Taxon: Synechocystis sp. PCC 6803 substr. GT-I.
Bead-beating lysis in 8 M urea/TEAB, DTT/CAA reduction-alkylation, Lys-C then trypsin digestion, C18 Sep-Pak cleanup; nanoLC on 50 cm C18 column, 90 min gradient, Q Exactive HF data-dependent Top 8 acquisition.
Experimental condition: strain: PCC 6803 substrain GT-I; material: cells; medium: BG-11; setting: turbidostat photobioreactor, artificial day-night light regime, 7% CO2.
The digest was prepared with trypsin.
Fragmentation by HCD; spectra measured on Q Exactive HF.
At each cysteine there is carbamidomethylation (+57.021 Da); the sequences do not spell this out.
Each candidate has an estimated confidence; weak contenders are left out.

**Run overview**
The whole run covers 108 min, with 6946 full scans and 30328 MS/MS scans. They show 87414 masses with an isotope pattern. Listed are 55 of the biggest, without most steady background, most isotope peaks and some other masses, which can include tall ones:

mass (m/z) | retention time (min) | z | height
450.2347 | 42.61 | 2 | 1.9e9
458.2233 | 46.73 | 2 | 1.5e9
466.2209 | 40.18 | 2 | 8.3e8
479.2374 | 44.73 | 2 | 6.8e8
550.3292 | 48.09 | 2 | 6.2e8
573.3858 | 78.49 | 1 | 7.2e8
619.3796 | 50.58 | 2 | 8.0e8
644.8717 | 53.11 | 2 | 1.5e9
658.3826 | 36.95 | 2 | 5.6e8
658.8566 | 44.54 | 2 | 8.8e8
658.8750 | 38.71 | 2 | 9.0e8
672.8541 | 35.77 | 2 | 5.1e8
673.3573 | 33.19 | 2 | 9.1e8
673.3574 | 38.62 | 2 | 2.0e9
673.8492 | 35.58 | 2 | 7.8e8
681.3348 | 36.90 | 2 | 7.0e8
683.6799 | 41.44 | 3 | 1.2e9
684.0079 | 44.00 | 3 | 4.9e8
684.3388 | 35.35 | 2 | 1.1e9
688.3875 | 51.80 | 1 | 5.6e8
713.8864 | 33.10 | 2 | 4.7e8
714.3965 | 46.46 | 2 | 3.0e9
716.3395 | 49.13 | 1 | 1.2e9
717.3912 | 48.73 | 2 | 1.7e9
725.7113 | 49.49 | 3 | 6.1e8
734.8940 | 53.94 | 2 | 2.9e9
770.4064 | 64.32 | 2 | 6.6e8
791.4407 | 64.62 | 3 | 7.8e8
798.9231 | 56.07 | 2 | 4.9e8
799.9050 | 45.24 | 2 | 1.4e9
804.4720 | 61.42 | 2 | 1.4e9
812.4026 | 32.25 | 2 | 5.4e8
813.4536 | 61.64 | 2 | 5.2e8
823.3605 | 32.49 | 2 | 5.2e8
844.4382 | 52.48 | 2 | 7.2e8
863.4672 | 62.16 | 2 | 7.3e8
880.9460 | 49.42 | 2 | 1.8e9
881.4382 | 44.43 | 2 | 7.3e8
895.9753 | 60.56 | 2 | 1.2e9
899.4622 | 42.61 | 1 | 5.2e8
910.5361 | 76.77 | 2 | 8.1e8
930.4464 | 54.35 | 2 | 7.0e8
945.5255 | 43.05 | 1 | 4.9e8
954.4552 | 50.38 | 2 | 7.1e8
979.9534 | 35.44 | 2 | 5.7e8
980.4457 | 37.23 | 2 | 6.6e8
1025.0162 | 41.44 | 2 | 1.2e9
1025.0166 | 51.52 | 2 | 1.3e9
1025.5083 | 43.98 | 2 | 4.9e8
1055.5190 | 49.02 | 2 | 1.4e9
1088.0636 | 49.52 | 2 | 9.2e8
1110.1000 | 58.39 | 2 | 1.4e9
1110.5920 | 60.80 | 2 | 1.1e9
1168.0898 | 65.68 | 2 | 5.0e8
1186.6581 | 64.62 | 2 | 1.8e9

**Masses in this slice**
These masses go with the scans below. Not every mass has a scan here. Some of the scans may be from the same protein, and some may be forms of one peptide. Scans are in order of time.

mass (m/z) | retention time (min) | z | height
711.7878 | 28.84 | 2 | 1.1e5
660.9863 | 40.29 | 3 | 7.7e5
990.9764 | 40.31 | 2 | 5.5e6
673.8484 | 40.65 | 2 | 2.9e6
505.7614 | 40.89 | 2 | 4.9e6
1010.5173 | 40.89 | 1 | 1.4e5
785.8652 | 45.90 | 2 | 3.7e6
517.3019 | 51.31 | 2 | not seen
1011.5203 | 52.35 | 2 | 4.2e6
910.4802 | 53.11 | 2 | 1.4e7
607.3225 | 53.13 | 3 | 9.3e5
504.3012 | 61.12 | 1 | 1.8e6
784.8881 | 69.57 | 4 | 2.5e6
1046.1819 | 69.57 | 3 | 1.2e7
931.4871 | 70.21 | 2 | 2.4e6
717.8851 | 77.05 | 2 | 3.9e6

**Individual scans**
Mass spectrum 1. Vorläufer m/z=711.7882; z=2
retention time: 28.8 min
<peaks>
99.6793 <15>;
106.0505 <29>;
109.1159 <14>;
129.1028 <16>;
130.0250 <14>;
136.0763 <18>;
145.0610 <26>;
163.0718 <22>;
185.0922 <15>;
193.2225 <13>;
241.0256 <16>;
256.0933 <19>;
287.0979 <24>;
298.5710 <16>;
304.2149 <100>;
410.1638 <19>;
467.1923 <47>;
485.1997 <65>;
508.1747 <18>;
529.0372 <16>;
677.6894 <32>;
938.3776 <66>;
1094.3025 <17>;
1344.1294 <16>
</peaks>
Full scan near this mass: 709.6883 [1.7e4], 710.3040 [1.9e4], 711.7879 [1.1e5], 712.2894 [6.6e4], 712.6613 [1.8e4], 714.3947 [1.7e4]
Rank 1: GDGGPTPSVESM[+15.9949]EGS
Match confidence: 0.90
From: Nitrate transport protein NrtD (nrtD, P73449)
Fragment matches: 106.0505 -> y1; 145.0610 -> a2; 163.0718 -> y2; 185.0922 -> int PS; 287.0979 -> b4; 467.1923 -> b6-H2O; 485.1997 -> b6; 508.1747 -> y5-H2O; 938.3776 -> y9

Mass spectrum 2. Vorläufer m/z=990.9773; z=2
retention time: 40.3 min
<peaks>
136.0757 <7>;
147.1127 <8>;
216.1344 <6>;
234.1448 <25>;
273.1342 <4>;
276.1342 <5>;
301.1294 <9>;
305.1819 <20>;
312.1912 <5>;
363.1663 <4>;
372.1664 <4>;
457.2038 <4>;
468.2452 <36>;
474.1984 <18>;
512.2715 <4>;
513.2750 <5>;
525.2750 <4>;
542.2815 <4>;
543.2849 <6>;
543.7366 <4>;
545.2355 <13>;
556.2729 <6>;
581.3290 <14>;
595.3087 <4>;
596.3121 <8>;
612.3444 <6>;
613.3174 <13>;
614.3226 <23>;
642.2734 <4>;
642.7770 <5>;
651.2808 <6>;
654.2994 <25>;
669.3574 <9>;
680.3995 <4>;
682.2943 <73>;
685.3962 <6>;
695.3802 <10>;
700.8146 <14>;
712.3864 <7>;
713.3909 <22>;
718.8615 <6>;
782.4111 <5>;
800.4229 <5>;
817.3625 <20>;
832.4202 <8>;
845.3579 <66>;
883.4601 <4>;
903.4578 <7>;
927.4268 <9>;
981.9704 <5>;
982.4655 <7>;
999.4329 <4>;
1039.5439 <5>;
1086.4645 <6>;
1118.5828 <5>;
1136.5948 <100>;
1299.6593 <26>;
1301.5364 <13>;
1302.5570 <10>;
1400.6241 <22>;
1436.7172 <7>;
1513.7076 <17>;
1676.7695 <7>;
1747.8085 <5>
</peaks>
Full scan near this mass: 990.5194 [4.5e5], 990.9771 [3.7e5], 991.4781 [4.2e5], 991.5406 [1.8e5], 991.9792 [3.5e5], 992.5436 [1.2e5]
Rank 1: [-17.0265]-QSFQAHYPGSSQVIYASK
Match confidence: 0.99
From: Diaminopimelate decarboxylase (lysA, Q55484)
Fragment matches: 136.0757 -> imm Y; 147.1127 -> y1; 216.1344 -> y2-H2O; 234.1448 -> y2; 273.1342 -> int HY-CO; 276.1342 -> int FQ; 301.1294 -> int HY; 305.1819 -> y3; 363.1663 -> int SFQ; 372.1664 -> int AHY; 457.2038 -> int PGSSQ; 468.2452 -> y4; 474.1984 -> b4; 543.7366 -> b10^2; 545.2355 -> b5; 556.2729 -> int PGSSQV; 581.3290 -> y5; 642.2734 -> b12-H2O^2; 642.7770 -> b12-H2O^2 iso1; 651.2808 -> b12^2; 654.2994 -> a6; 680.3995 -> y6; 682.2943 -> b6; 700.8146 -> b13^2; 718.8615 -> y13^2; 817.3625 -> a7; 845.3579 -> b7; 981.9704 -> p-H2O^2; 982.4655 -> p-NH3^2; 999.4329 -> b9; 1039.5439 -> y10; 1086.4645 -> b10; 1118.5828 -> y11-H2O; 1136.5948 -> y11; 1299.6593 -> y12; 1400.6241 -> b13; 1436.7172 -> y13; 1513.7076 -> b14; 1676.7695 -> b15; 1747.8085 -> b16

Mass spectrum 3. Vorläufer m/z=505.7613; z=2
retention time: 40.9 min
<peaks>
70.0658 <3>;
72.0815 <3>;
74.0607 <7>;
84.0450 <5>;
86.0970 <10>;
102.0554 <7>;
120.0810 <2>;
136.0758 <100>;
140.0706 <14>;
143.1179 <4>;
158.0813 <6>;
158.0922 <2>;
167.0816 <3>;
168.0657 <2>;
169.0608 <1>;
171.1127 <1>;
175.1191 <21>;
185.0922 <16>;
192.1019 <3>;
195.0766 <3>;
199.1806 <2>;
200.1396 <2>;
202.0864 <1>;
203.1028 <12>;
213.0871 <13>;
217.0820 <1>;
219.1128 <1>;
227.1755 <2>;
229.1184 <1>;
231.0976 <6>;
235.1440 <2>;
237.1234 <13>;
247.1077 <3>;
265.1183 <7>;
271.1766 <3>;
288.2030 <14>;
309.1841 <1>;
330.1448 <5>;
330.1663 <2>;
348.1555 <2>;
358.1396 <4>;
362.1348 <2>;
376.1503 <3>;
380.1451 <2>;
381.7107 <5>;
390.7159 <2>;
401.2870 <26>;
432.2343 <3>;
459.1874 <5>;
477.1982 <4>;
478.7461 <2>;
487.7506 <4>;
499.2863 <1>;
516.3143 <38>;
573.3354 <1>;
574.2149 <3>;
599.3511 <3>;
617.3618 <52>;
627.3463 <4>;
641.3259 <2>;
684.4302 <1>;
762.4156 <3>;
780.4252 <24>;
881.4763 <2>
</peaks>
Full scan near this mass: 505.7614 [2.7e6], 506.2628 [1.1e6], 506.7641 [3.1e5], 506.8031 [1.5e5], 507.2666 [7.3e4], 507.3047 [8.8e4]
Rank 1: ETYTDLLR
Match confidence: 0.99
From: Diaminopimelate decarboxylase (lysA, Q55484)
Fragment matches: 74.0607 -> imm T; 84.0450 -> imm E-H2O; 86.0970 -> imm L/I; 102.0554 -> a1; 136.0758 -> imm Y; 158.0922 -> y1-NH3; 175.1191 -> y1; 199.1806 -> int LL-CO; 203.1028 -> a2; 213.0871 -> b2-H2O; 217.0820 -> int TD; 227.1755 -> int LL; 229.1184 -> int DL; 231.0976 -> b2; 237.1234 -> int TY-CO; 247.1077 -> int TY-H2O; 265.1183 -> int TY; 271.1766 -> y2-NH3; 288.2030 -> y2; 309.1841 -> y5^2; 330.1663 -> int TDL; 362.1348 -> int YTD-H2O; 376.1503 -> b3-H2O; 380.1451 -> int YTD; 381.7107 -> y6-H2O^2; 390.7159 -> y6^2; 401.2870 -> y3; 432.2343 -> y7-H2O^2; 477.1982 -> b4-H2O; 499.2863 -> y4-NH3; 516.3143 -> y4; 599.3511 -> y5-H2O; 617.3618 -> y5; 762.4156 -> y6-H2O; 780.4252 -> y6; 881.4763 -> y7

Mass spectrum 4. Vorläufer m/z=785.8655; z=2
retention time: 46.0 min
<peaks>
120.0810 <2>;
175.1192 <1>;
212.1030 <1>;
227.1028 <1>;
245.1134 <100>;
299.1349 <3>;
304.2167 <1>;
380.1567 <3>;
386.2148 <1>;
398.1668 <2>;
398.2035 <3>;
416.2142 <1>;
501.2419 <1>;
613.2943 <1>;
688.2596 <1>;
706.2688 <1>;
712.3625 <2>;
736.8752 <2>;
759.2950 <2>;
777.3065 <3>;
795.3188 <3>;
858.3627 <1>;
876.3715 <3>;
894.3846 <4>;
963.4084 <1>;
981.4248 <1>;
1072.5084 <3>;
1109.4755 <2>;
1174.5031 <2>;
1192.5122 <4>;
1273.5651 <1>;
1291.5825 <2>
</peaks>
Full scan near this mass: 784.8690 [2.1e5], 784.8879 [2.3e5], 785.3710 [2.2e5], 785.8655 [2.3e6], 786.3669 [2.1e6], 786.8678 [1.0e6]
Rank 1: no peptide assigned

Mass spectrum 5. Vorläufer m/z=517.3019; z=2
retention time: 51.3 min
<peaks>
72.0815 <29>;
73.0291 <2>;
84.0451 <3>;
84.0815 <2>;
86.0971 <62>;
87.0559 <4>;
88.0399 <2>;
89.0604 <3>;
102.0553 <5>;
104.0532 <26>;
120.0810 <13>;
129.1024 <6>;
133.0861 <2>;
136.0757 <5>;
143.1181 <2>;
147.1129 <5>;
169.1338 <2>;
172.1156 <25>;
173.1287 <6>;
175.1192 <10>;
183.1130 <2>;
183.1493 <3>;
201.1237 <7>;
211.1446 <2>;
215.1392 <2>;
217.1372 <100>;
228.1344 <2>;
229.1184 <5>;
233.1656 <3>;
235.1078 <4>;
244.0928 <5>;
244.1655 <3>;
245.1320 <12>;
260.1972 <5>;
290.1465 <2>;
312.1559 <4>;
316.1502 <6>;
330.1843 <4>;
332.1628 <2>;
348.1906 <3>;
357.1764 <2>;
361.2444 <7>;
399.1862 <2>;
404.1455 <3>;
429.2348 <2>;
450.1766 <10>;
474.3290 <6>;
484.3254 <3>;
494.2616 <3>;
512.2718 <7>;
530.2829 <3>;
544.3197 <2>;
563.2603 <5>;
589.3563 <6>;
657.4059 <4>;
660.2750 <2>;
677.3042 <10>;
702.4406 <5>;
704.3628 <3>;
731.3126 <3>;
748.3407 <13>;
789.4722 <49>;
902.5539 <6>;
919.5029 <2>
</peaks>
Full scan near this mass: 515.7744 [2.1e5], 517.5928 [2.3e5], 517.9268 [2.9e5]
Rank 1: MISIDLTLK
Match confidence: 0.99
From: UPF0367 protein ssl1972 (ssl1972, P72925)
Fragment matches: 84.0815 -> imm K-NH3; 86.0971 -> imm L/I; 88.0399 -> imm D; 104.0532 -> imm M; 129.1024 -> y1-H2O; 147.1129 -> y1; 173.1287 -> int IS-CO; 183.1130 -> int IS-H2O; 201.1237 -> int IS; 215.1392 -> int LT; 217.1372 -> a2; 229.1184 -> int ID; 245.1320 -> b2; 260.1972 -> y2; 316.1502 -> int SID; 332.1628 -> b3; 361.2444 -> y3; 429.2348 -> int ISID; 474.3290 -> y4; 589.3563 -> y5; 702.4406 -> y6; 789.4722 -> y7; 902.5539 -> y8

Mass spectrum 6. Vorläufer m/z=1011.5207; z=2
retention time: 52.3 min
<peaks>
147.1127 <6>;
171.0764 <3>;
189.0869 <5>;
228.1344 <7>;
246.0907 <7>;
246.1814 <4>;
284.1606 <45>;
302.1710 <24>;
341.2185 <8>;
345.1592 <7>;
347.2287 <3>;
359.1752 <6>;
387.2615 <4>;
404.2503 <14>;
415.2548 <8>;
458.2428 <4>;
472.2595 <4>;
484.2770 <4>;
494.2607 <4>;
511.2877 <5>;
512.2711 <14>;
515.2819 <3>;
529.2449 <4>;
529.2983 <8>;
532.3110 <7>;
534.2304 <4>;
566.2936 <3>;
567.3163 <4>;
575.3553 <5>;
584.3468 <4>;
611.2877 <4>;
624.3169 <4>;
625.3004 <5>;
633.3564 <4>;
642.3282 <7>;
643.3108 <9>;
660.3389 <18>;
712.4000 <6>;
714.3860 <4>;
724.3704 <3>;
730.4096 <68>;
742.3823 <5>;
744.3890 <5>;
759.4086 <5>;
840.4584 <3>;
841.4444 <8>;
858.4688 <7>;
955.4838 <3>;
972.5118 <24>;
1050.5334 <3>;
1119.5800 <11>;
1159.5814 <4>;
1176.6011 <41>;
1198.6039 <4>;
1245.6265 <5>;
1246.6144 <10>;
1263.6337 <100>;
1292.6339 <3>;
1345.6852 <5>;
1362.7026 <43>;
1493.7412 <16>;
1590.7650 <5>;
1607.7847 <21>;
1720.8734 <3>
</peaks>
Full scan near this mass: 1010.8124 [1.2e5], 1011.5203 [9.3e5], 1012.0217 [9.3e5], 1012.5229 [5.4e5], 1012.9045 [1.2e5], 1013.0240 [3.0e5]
Rank 1: STLLNMVSGFNQPTQGTVK
Match confidence: 0.99
From: Nitrate transport protein NrtD (nrtD, P73449)
Fragment matches: 147.1127 -> y1; 171.0764 -> b2-H2O; 189.0869 -> b2; 228.1344 -> int LN; 246.0907 -> int NM; 246.1814 -> y2; 284.1606 -> b3-H2O; 302.1710 -> b3; 341.2185 -> int LLN; 345.1592 -> int NMV; 347.2287 -> y3; 359.1752 -> int LNM; 387.2615 -> a4; 404.2503 -> y4; 415.2548 -> b4; 458.2428 -> int LNMV; 472.2595 -> int LLNM; 511.2877 -> b5-H2O; 512.2711 -> b5-NH3; 515.2819 -> y5-NH3; 529.2983 -> b5; 532.3110 -> y5; 633.3564 -> y6; 642.3282 -> b6-H2O; 643.3108 -> b6-NH3; 660.3389 -> b6; 712.4000 -> y7-H2O; 730.4096 -> y7; 742.3823 -> b7-NH3; 759.4086 -> b7; 840.4584 -> y8-H2O; 841.4444 -> y8-NH3; 858.4688 -> y8; 955.4838 -> y9-NH3; 972.5118 -> y9; 1050.5334 -> b10; 1119.5800 -> y10; 1159.5814 -> y11-NH3; 1176.6011 -> y11; 1245.6265 -> y12-H2O; 1246.6144 -> y12-NH3; 1263.6337 -> y12; 1292.6339 -> b12; 1345.6852 -> y13-NH3; 1362.7026 -> y13; 1493.7412 -> y14; 1590.7650 -> y15-NH3; 1607.7847 -> y15; 1720.8734 -> y16

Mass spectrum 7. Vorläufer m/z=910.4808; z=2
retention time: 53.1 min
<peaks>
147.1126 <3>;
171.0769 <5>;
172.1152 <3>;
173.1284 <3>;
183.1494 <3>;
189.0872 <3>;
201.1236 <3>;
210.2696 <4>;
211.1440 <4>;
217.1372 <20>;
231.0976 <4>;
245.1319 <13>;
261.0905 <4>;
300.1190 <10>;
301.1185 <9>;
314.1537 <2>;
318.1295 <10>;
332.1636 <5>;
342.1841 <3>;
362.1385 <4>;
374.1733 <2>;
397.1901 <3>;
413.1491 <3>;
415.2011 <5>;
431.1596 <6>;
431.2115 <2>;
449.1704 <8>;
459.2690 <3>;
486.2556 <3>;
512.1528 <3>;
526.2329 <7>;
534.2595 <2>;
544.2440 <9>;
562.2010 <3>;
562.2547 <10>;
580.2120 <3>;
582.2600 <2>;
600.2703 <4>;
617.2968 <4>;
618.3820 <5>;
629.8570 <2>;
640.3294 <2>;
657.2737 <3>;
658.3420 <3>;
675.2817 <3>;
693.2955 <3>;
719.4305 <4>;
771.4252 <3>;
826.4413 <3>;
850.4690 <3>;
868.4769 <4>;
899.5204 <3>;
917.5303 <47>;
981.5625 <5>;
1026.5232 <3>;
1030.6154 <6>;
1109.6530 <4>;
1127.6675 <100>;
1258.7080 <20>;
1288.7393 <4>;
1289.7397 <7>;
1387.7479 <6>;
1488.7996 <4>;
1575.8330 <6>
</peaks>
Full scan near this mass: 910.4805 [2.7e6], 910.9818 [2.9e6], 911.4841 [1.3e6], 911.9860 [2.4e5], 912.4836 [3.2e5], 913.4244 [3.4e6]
Rank 1: MLSTEMPLPTTGSTLLK
Match confidence: 0.99
From: Diaminopimelate decarboxylase (lysA, Q55484)
Fragment matches: 147.1126 -> y1; 171.0769 -> int ST-H2O; 173.1284 -> int LS-CO; 183.1494 -> int PL-CO; 189.0872 -> int ST; 201.1236 -> int LS; 211.1440 -> int PL; 217.1372 -> a2; 231.0976 -> int TE; 245.1319 -> b2; 261.0905 -> int EM; 300.1190 -> int STE-H2O; 314.1537 -> b3-H2O; 318.1295 -> int STE; 332.1636 -> b3; 342.1841 -> int MPL; 362.1385 -> int TEM; 415.2011 -> b4-H2O; 431.2115 -> int LSTE; 449.1704 -> int STEM; 459.2690 -> y9^2; 534.2595 -> a5; 544.2440 -> b5-H2O; 562.2547 -> b5; 618.3820 -> y6; 629.8570 -> y12^2; 675.2817 -> b6-H2O; 693.2955 -> b6; 719.4305 -> y7; 899.5204 -> y9-H2O; 917.5303 -> y9; 1030.6154 -> y10; 1109.6530 -> y11-H2O; 1127.6675 -> y11; 1258.7080 -> y12; 1387.7479 -> y13; 1488.7996 -> y14; 1575.8330 -> y15

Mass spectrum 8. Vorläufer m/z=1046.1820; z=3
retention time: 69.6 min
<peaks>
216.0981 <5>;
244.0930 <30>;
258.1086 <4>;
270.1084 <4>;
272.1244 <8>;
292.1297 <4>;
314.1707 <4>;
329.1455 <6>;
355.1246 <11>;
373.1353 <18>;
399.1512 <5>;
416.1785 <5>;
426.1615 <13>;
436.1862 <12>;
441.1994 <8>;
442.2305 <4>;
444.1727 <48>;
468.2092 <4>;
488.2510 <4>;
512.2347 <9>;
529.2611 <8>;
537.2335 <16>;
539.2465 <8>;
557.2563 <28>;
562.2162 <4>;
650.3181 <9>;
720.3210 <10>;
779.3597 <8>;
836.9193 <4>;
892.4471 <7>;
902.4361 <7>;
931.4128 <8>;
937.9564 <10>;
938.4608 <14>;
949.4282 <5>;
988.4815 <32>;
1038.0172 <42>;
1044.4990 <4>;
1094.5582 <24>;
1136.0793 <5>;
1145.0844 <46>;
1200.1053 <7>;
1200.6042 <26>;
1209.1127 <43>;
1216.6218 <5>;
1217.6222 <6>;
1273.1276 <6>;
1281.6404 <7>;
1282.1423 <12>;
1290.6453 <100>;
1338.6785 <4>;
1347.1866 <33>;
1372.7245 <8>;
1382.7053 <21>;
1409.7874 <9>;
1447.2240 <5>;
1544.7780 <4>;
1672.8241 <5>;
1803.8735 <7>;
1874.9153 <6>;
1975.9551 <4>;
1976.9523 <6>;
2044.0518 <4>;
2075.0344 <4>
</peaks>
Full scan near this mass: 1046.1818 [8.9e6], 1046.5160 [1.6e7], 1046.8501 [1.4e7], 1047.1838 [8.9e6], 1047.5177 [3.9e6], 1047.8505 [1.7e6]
Rank 1: DGAEALYQTIVTAMQGDRPQVLELTCEK
Match confidence: 0.99
From: UPF0367 protein ssl1972 (ssl1972, P72925)
Fragment matches: 216.0981 -> a3; 244.0930 -> b3; 258.1086 -> int GAE; 272.1244 -> int AEA; 292.1297 -> int YQ; 314.1707 -> int EAL; 329.1455 -> int GAEA; 355.1246 -> b4-H2O; 373.1353 -> b4; 416.1785 -> a5; 426.1615 -> b5-H2O; 436.1862 -> y3; 444.1727 -> b5; 529.2611 -> a6; 537.2335 -> y4; 539.2465 -> b6-H2O; 557.2563 -> b6; 650.3181 -> y5; 720.3210 -> b7; 779.3597 -> y6; 836.9193 -> y14^2; 892.4471 -> y7; 902.4361 -> y15^2; 931.4128 -> b9-H2O; 937.9564 -> y16^2; 938.4608 -> y16^2 iso1; 949.4282 -> b9; 988.4815 -> y17^2; 1038.0172 -> y18^2; 1044.4990 -> b10-H2O; 1094.5582 -> y19^2; 1136.0793 -> y20-H2O^2; 1145.0844 -> y20^2; 1200.1053 -> y21-H2O^2; 1200.6042 -> y21-NH3^2; 1209.1127 -> y21^2; 1216.6218 -> y10; 1217.6222 -> y10 iso1; 1281.6404 -> y22-H2O^2; 1282.1423 -> y22-NH3^2; 1290.6453 -> y22^2; 1338.6785 -> y23-NH3^2; 1347.1866 -> y23^2; 1372.7245 -> y11; 1382.7053 -> y24^2; 1447.2240 -> y25^2; 1544.7780 -> y13; 1672.8241 -> y14; 1803.8735 -> y15; 1874.9153 -> y16; 1975.9551 -> y17; 1976.9523 -> y17 iso1; 2075.0344 -> y18

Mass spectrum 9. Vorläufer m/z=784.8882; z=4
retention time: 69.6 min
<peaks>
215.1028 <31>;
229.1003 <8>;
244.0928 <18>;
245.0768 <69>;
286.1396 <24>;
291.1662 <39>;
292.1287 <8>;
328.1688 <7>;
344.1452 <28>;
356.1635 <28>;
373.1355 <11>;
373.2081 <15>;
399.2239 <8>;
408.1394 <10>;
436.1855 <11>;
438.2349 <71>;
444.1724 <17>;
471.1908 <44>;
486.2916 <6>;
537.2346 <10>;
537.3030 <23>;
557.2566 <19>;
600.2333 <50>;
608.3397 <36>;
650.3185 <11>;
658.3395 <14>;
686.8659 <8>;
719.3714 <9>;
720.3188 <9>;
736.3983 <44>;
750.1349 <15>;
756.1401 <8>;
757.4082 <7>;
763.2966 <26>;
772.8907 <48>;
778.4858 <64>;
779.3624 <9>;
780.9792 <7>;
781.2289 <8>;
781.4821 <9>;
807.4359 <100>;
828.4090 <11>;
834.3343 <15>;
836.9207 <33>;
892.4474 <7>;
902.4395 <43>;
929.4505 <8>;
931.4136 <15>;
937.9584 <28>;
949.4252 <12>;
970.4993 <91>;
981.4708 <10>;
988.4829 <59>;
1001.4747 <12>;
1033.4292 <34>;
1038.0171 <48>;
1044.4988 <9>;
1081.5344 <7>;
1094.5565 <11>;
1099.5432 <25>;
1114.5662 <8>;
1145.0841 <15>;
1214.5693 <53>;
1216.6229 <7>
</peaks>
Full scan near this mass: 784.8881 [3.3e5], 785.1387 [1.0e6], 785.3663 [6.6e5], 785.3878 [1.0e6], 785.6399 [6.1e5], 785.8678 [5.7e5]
The same neutral mass as scan 8, in a different charge state and at about the same time. Shared peaks include that scan's y10, y14^2, y15^2, y16^2, y17^2, y18^2, y19^2 and y20^2.
Rank 1: DGAEALYQTIVTAMQGDRPQVLELTCEK
Match confidence: 0.99
From: UPF0367 protein ssl1972 (ssl1972, P72925)
Fragment matches: 244.0928 -> b3; 373.1355 -> b4; 436.1855 -> y3; 444.1724 -> b5; 537.2346 -> y4; 557.2566 -> b6; 650.3185 -> y5; 686.8659 -> y11^2; 720.3188 -> b7; 772.8907 -> y13^2; 779.3624 -> y6; 828.4090 -> y14-NH3^2; 836.9207 -> y14^2; 892.4474 -> y7; 902.4395 -> y15^2; 929.4505 -> y16-NH3^2; 931.4136 -> b9-H2O; 937.9584 -> y16^2; 949.4252 -> b9; 988.4829 -> y17^2; 1038.0171 -> y18^2; 1044.4988 -> b10-H2O; 1094.5565 -> y19^2; 1145.0841 -> y20^2; 1216.6229 -> y10
Apparently also in the isolation window: NVGAGMTGGLAYFLDEVGDLPEK [z=3] - 373.2081 -> y3; 486.2916 -> y4; 658.3395 -> y6; 757.4082 -> y7; 1001.4747 -> y9; 1114.5662 -> y10

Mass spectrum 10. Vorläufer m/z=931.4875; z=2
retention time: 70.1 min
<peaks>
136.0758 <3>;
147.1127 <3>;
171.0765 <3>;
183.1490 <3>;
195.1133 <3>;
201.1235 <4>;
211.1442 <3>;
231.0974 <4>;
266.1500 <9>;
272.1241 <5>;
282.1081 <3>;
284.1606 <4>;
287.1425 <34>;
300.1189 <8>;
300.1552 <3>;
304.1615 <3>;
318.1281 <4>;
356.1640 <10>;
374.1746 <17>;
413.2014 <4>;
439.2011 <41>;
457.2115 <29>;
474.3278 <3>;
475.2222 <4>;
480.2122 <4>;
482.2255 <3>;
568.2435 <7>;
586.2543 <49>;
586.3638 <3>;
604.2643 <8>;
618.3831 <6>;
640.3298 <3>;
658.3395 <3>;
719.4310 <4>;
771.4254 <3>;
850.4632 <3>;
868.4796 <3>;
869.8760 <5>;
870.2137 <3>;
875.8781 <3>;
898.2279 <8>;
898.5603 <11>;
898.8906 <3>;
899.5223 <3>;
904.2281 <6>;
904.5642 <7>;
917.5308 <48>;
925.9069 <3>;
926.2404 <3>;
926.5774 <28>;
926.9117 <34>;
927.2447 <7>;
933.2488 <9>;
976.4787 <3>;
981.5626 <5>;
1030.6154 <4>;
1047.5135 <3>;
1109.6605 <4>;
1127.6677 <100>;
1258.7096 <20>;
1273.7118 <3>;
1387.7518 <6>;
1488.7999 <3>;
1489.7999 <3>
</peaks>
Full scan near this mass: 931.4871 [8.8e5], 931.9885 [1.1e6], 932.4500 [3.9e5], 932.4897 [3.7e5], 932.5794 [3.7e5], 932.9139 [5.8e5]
Relative to scan 7, this peptide measures about 42.01 Da heavier. The peaks in common include scan 7's y6, y7, y9, y10, y11, y12, y13 and y14. Shifted by that mass: that scan's b2 to 287.1425, b3 to 374.1746, b5 to 604.2643.
Rank 1: [+42.0106]-MLSTEMPLPTTGSTLLK
Match confidence: 0.99
From: Diaminopimelate decarboxylase (lysA, Q55484)
Fragment matches: 147.1127 -> y1; 183.1490 -> int PL-CO; 201.1235 -> int LS; 211.1442 -> int PL; 231.0974 -> int TE; 287.1425 -> b2; 300.1189 -> int STE-H2O; 300.1552 -> int PTT; 318.1281 -> int STE; 356.1640 -> b3-H2O; 374.1746 -> b3; 457.2115 -> b4-H2O; 474.3278 -> y4; 475.2222 -> b4; 586.2543 -> b5-H2O; 604.2643 -> b5; 618.3831 -> y6; 719.4310 -> y7; 899.5223 -> y9-H2O; 917.5308 -> y9; 1030.6154 -> y10; 1109.6605 -> y11-H2O; 1127.6677 -> y11; 1258.7096 -> y12; 1387.7518 -> y13; 1488.7999 -> y14; 1489.7999 -> y14 iso1

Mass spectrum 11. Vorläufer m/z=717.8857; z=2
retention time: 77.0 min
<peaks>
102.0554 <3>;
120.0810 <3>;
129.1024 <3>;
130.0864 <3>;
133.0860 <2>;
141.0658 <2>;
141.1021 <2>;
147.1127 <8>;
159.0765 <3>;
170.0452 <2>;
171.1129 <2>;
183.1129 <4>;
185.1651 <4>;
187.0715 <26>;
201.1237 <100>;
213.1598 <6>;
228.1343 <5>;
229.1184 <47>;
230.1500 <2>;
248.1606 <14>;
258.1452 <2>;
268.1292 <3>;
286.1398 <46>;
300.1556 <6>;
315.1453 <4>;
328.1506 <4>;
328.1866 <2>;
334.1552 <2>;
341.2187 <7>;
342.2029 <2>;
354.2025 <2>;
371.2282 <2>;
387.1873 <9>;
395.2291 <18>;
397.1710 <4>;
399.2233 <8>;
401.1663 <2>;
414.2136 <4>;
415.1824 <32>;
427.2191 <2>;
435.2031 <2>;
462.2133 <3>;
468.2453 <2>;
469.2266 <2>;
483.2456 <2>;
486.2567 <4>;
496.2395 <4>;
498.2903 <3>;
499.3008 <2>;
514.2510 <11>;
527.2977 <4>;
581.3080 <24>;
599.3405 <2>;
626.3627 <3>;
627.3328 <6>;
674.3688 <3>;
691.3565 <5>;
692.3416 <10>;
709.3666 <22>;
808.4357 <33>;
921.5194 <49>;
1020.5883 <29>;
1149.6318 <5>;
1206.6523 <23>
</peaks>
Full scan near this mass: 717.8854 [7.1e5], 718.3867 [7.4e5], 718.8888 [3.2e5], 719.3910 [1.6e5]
Rank 1: DLGEVLVQWFTK
Match confidence: 0.99
From: Diaminopimelate decarboxylase (lysA, Q55484)
Fragment matches: 102.0554 -> imm E; 120.0810 -> imm F; 129.1024 -> y1-H2O; 130.0864 -> y1-NH3; 147.1127 -> y1; 159.0765 -> int GE-CO; 171.1129 -> int LG; 185.1651 -> int VL-CO; 187.0715 -> int GE; 201.1237 -> a2; 213.1598 -> int VL; 228.1343 -> int VQ; 229.1184 -> b2; 230.1500 -> y2-H2O; 248.1606 -> y2; 258.1452 -> a3; 268.1292 -> b3-H2O; 286.1398 -> b3; 300.1556 -> int LGE; 315.1453 -> int QW; 334.1552 -> int WF; 341.2187 -> int LVQ; 342.2029 -> int EVL; 387.1873 -> a4; 395.2291 -> y3; 397.1710 -> b4-H2O; 399.2233 -> int LGEV; 414.2136 -> int VQW; 415.1824 -> b4; 435.2031 -> int WFT; 462.2133 -> int QWF; 486.2567 -> a5; 496.2395 -> b5-H2O; 514.2510 -> b5; 527.2977 -> int LVQW; 581.3080 -> y4; 599.3405 -> a6; 627.3328 -> b6; 691.3565 -> y5-H2O; 692.3416 -> y5-NH3; 709.3666 -> y5; 808.4357 -> y6; 921.5194 -> y7; 1020.5883 -> y8; 1149.6318 -> y9; 1206.6523 -> y10

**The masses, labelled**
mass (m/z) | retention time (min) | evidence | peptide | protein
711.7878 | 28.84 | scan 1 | GDGGPTPSVESM[+15.9949]EGS | nrtD
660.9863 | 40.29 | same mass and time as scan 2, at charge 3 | [-17.0265]-QSFQAHYPGSSQVIYASK | lysA
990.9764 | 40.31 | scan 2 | [-17.0265]-QSFQAHYPGSSQVIYASK | lysA
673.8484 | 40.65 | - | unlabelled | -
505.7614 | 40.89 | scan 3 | ETYTDLLR | lysA
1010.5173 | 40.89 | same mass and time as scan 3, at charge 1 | ETYTDLLR | lysA
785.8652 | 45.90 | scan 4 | unlabelled | -
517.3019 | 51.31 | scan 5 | MISIDLTLK | ssl1972
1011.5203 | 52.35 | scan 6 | STLLNMVSGFNQPTQGTVK | nrtD
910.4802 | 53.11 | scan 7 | MLSTEMPLPTTGSTLLK | lysA
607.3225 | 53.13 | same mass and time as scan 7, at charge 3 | MLSTEMPLPTTGSTLLK | lysA
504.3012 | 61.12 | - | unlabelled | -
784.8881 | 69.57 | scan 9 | DGAEALYQTIVTAMQGDRPQVLELTCEK | ssl1972
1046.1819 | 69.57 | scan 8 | DGAEALYQTIVTAMQGDRPQVLELTCEK | ssl1972
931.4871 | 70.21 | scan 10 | [+42.0106]-MLSTEMPLPTTGSTLLK | lysA
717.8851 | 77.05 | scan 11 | DLGEVLVQWFTK | lysA

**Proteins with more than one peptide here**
- Scans 1 and 6: 2 peptides of Nitrate transport protein NrtD (nrtD, P73449). These scans cover residues 62-80 and 318-332 of its 332 residues.
- Scans 2, 3, 7, 10 and 11: 4 peptides of Diaminopimelate decarboxylase (lysA, Q55484). These scans cover residues 1-17, 76-93, 252-263 and 452-459 of its 469 residues.
- Scans 5, 8 and 9: 2 peptides of UPF0367 protein ssl1972 (ssl1972, P72925). These scans cover residues 1-9 and 23-50 of its 93 residues.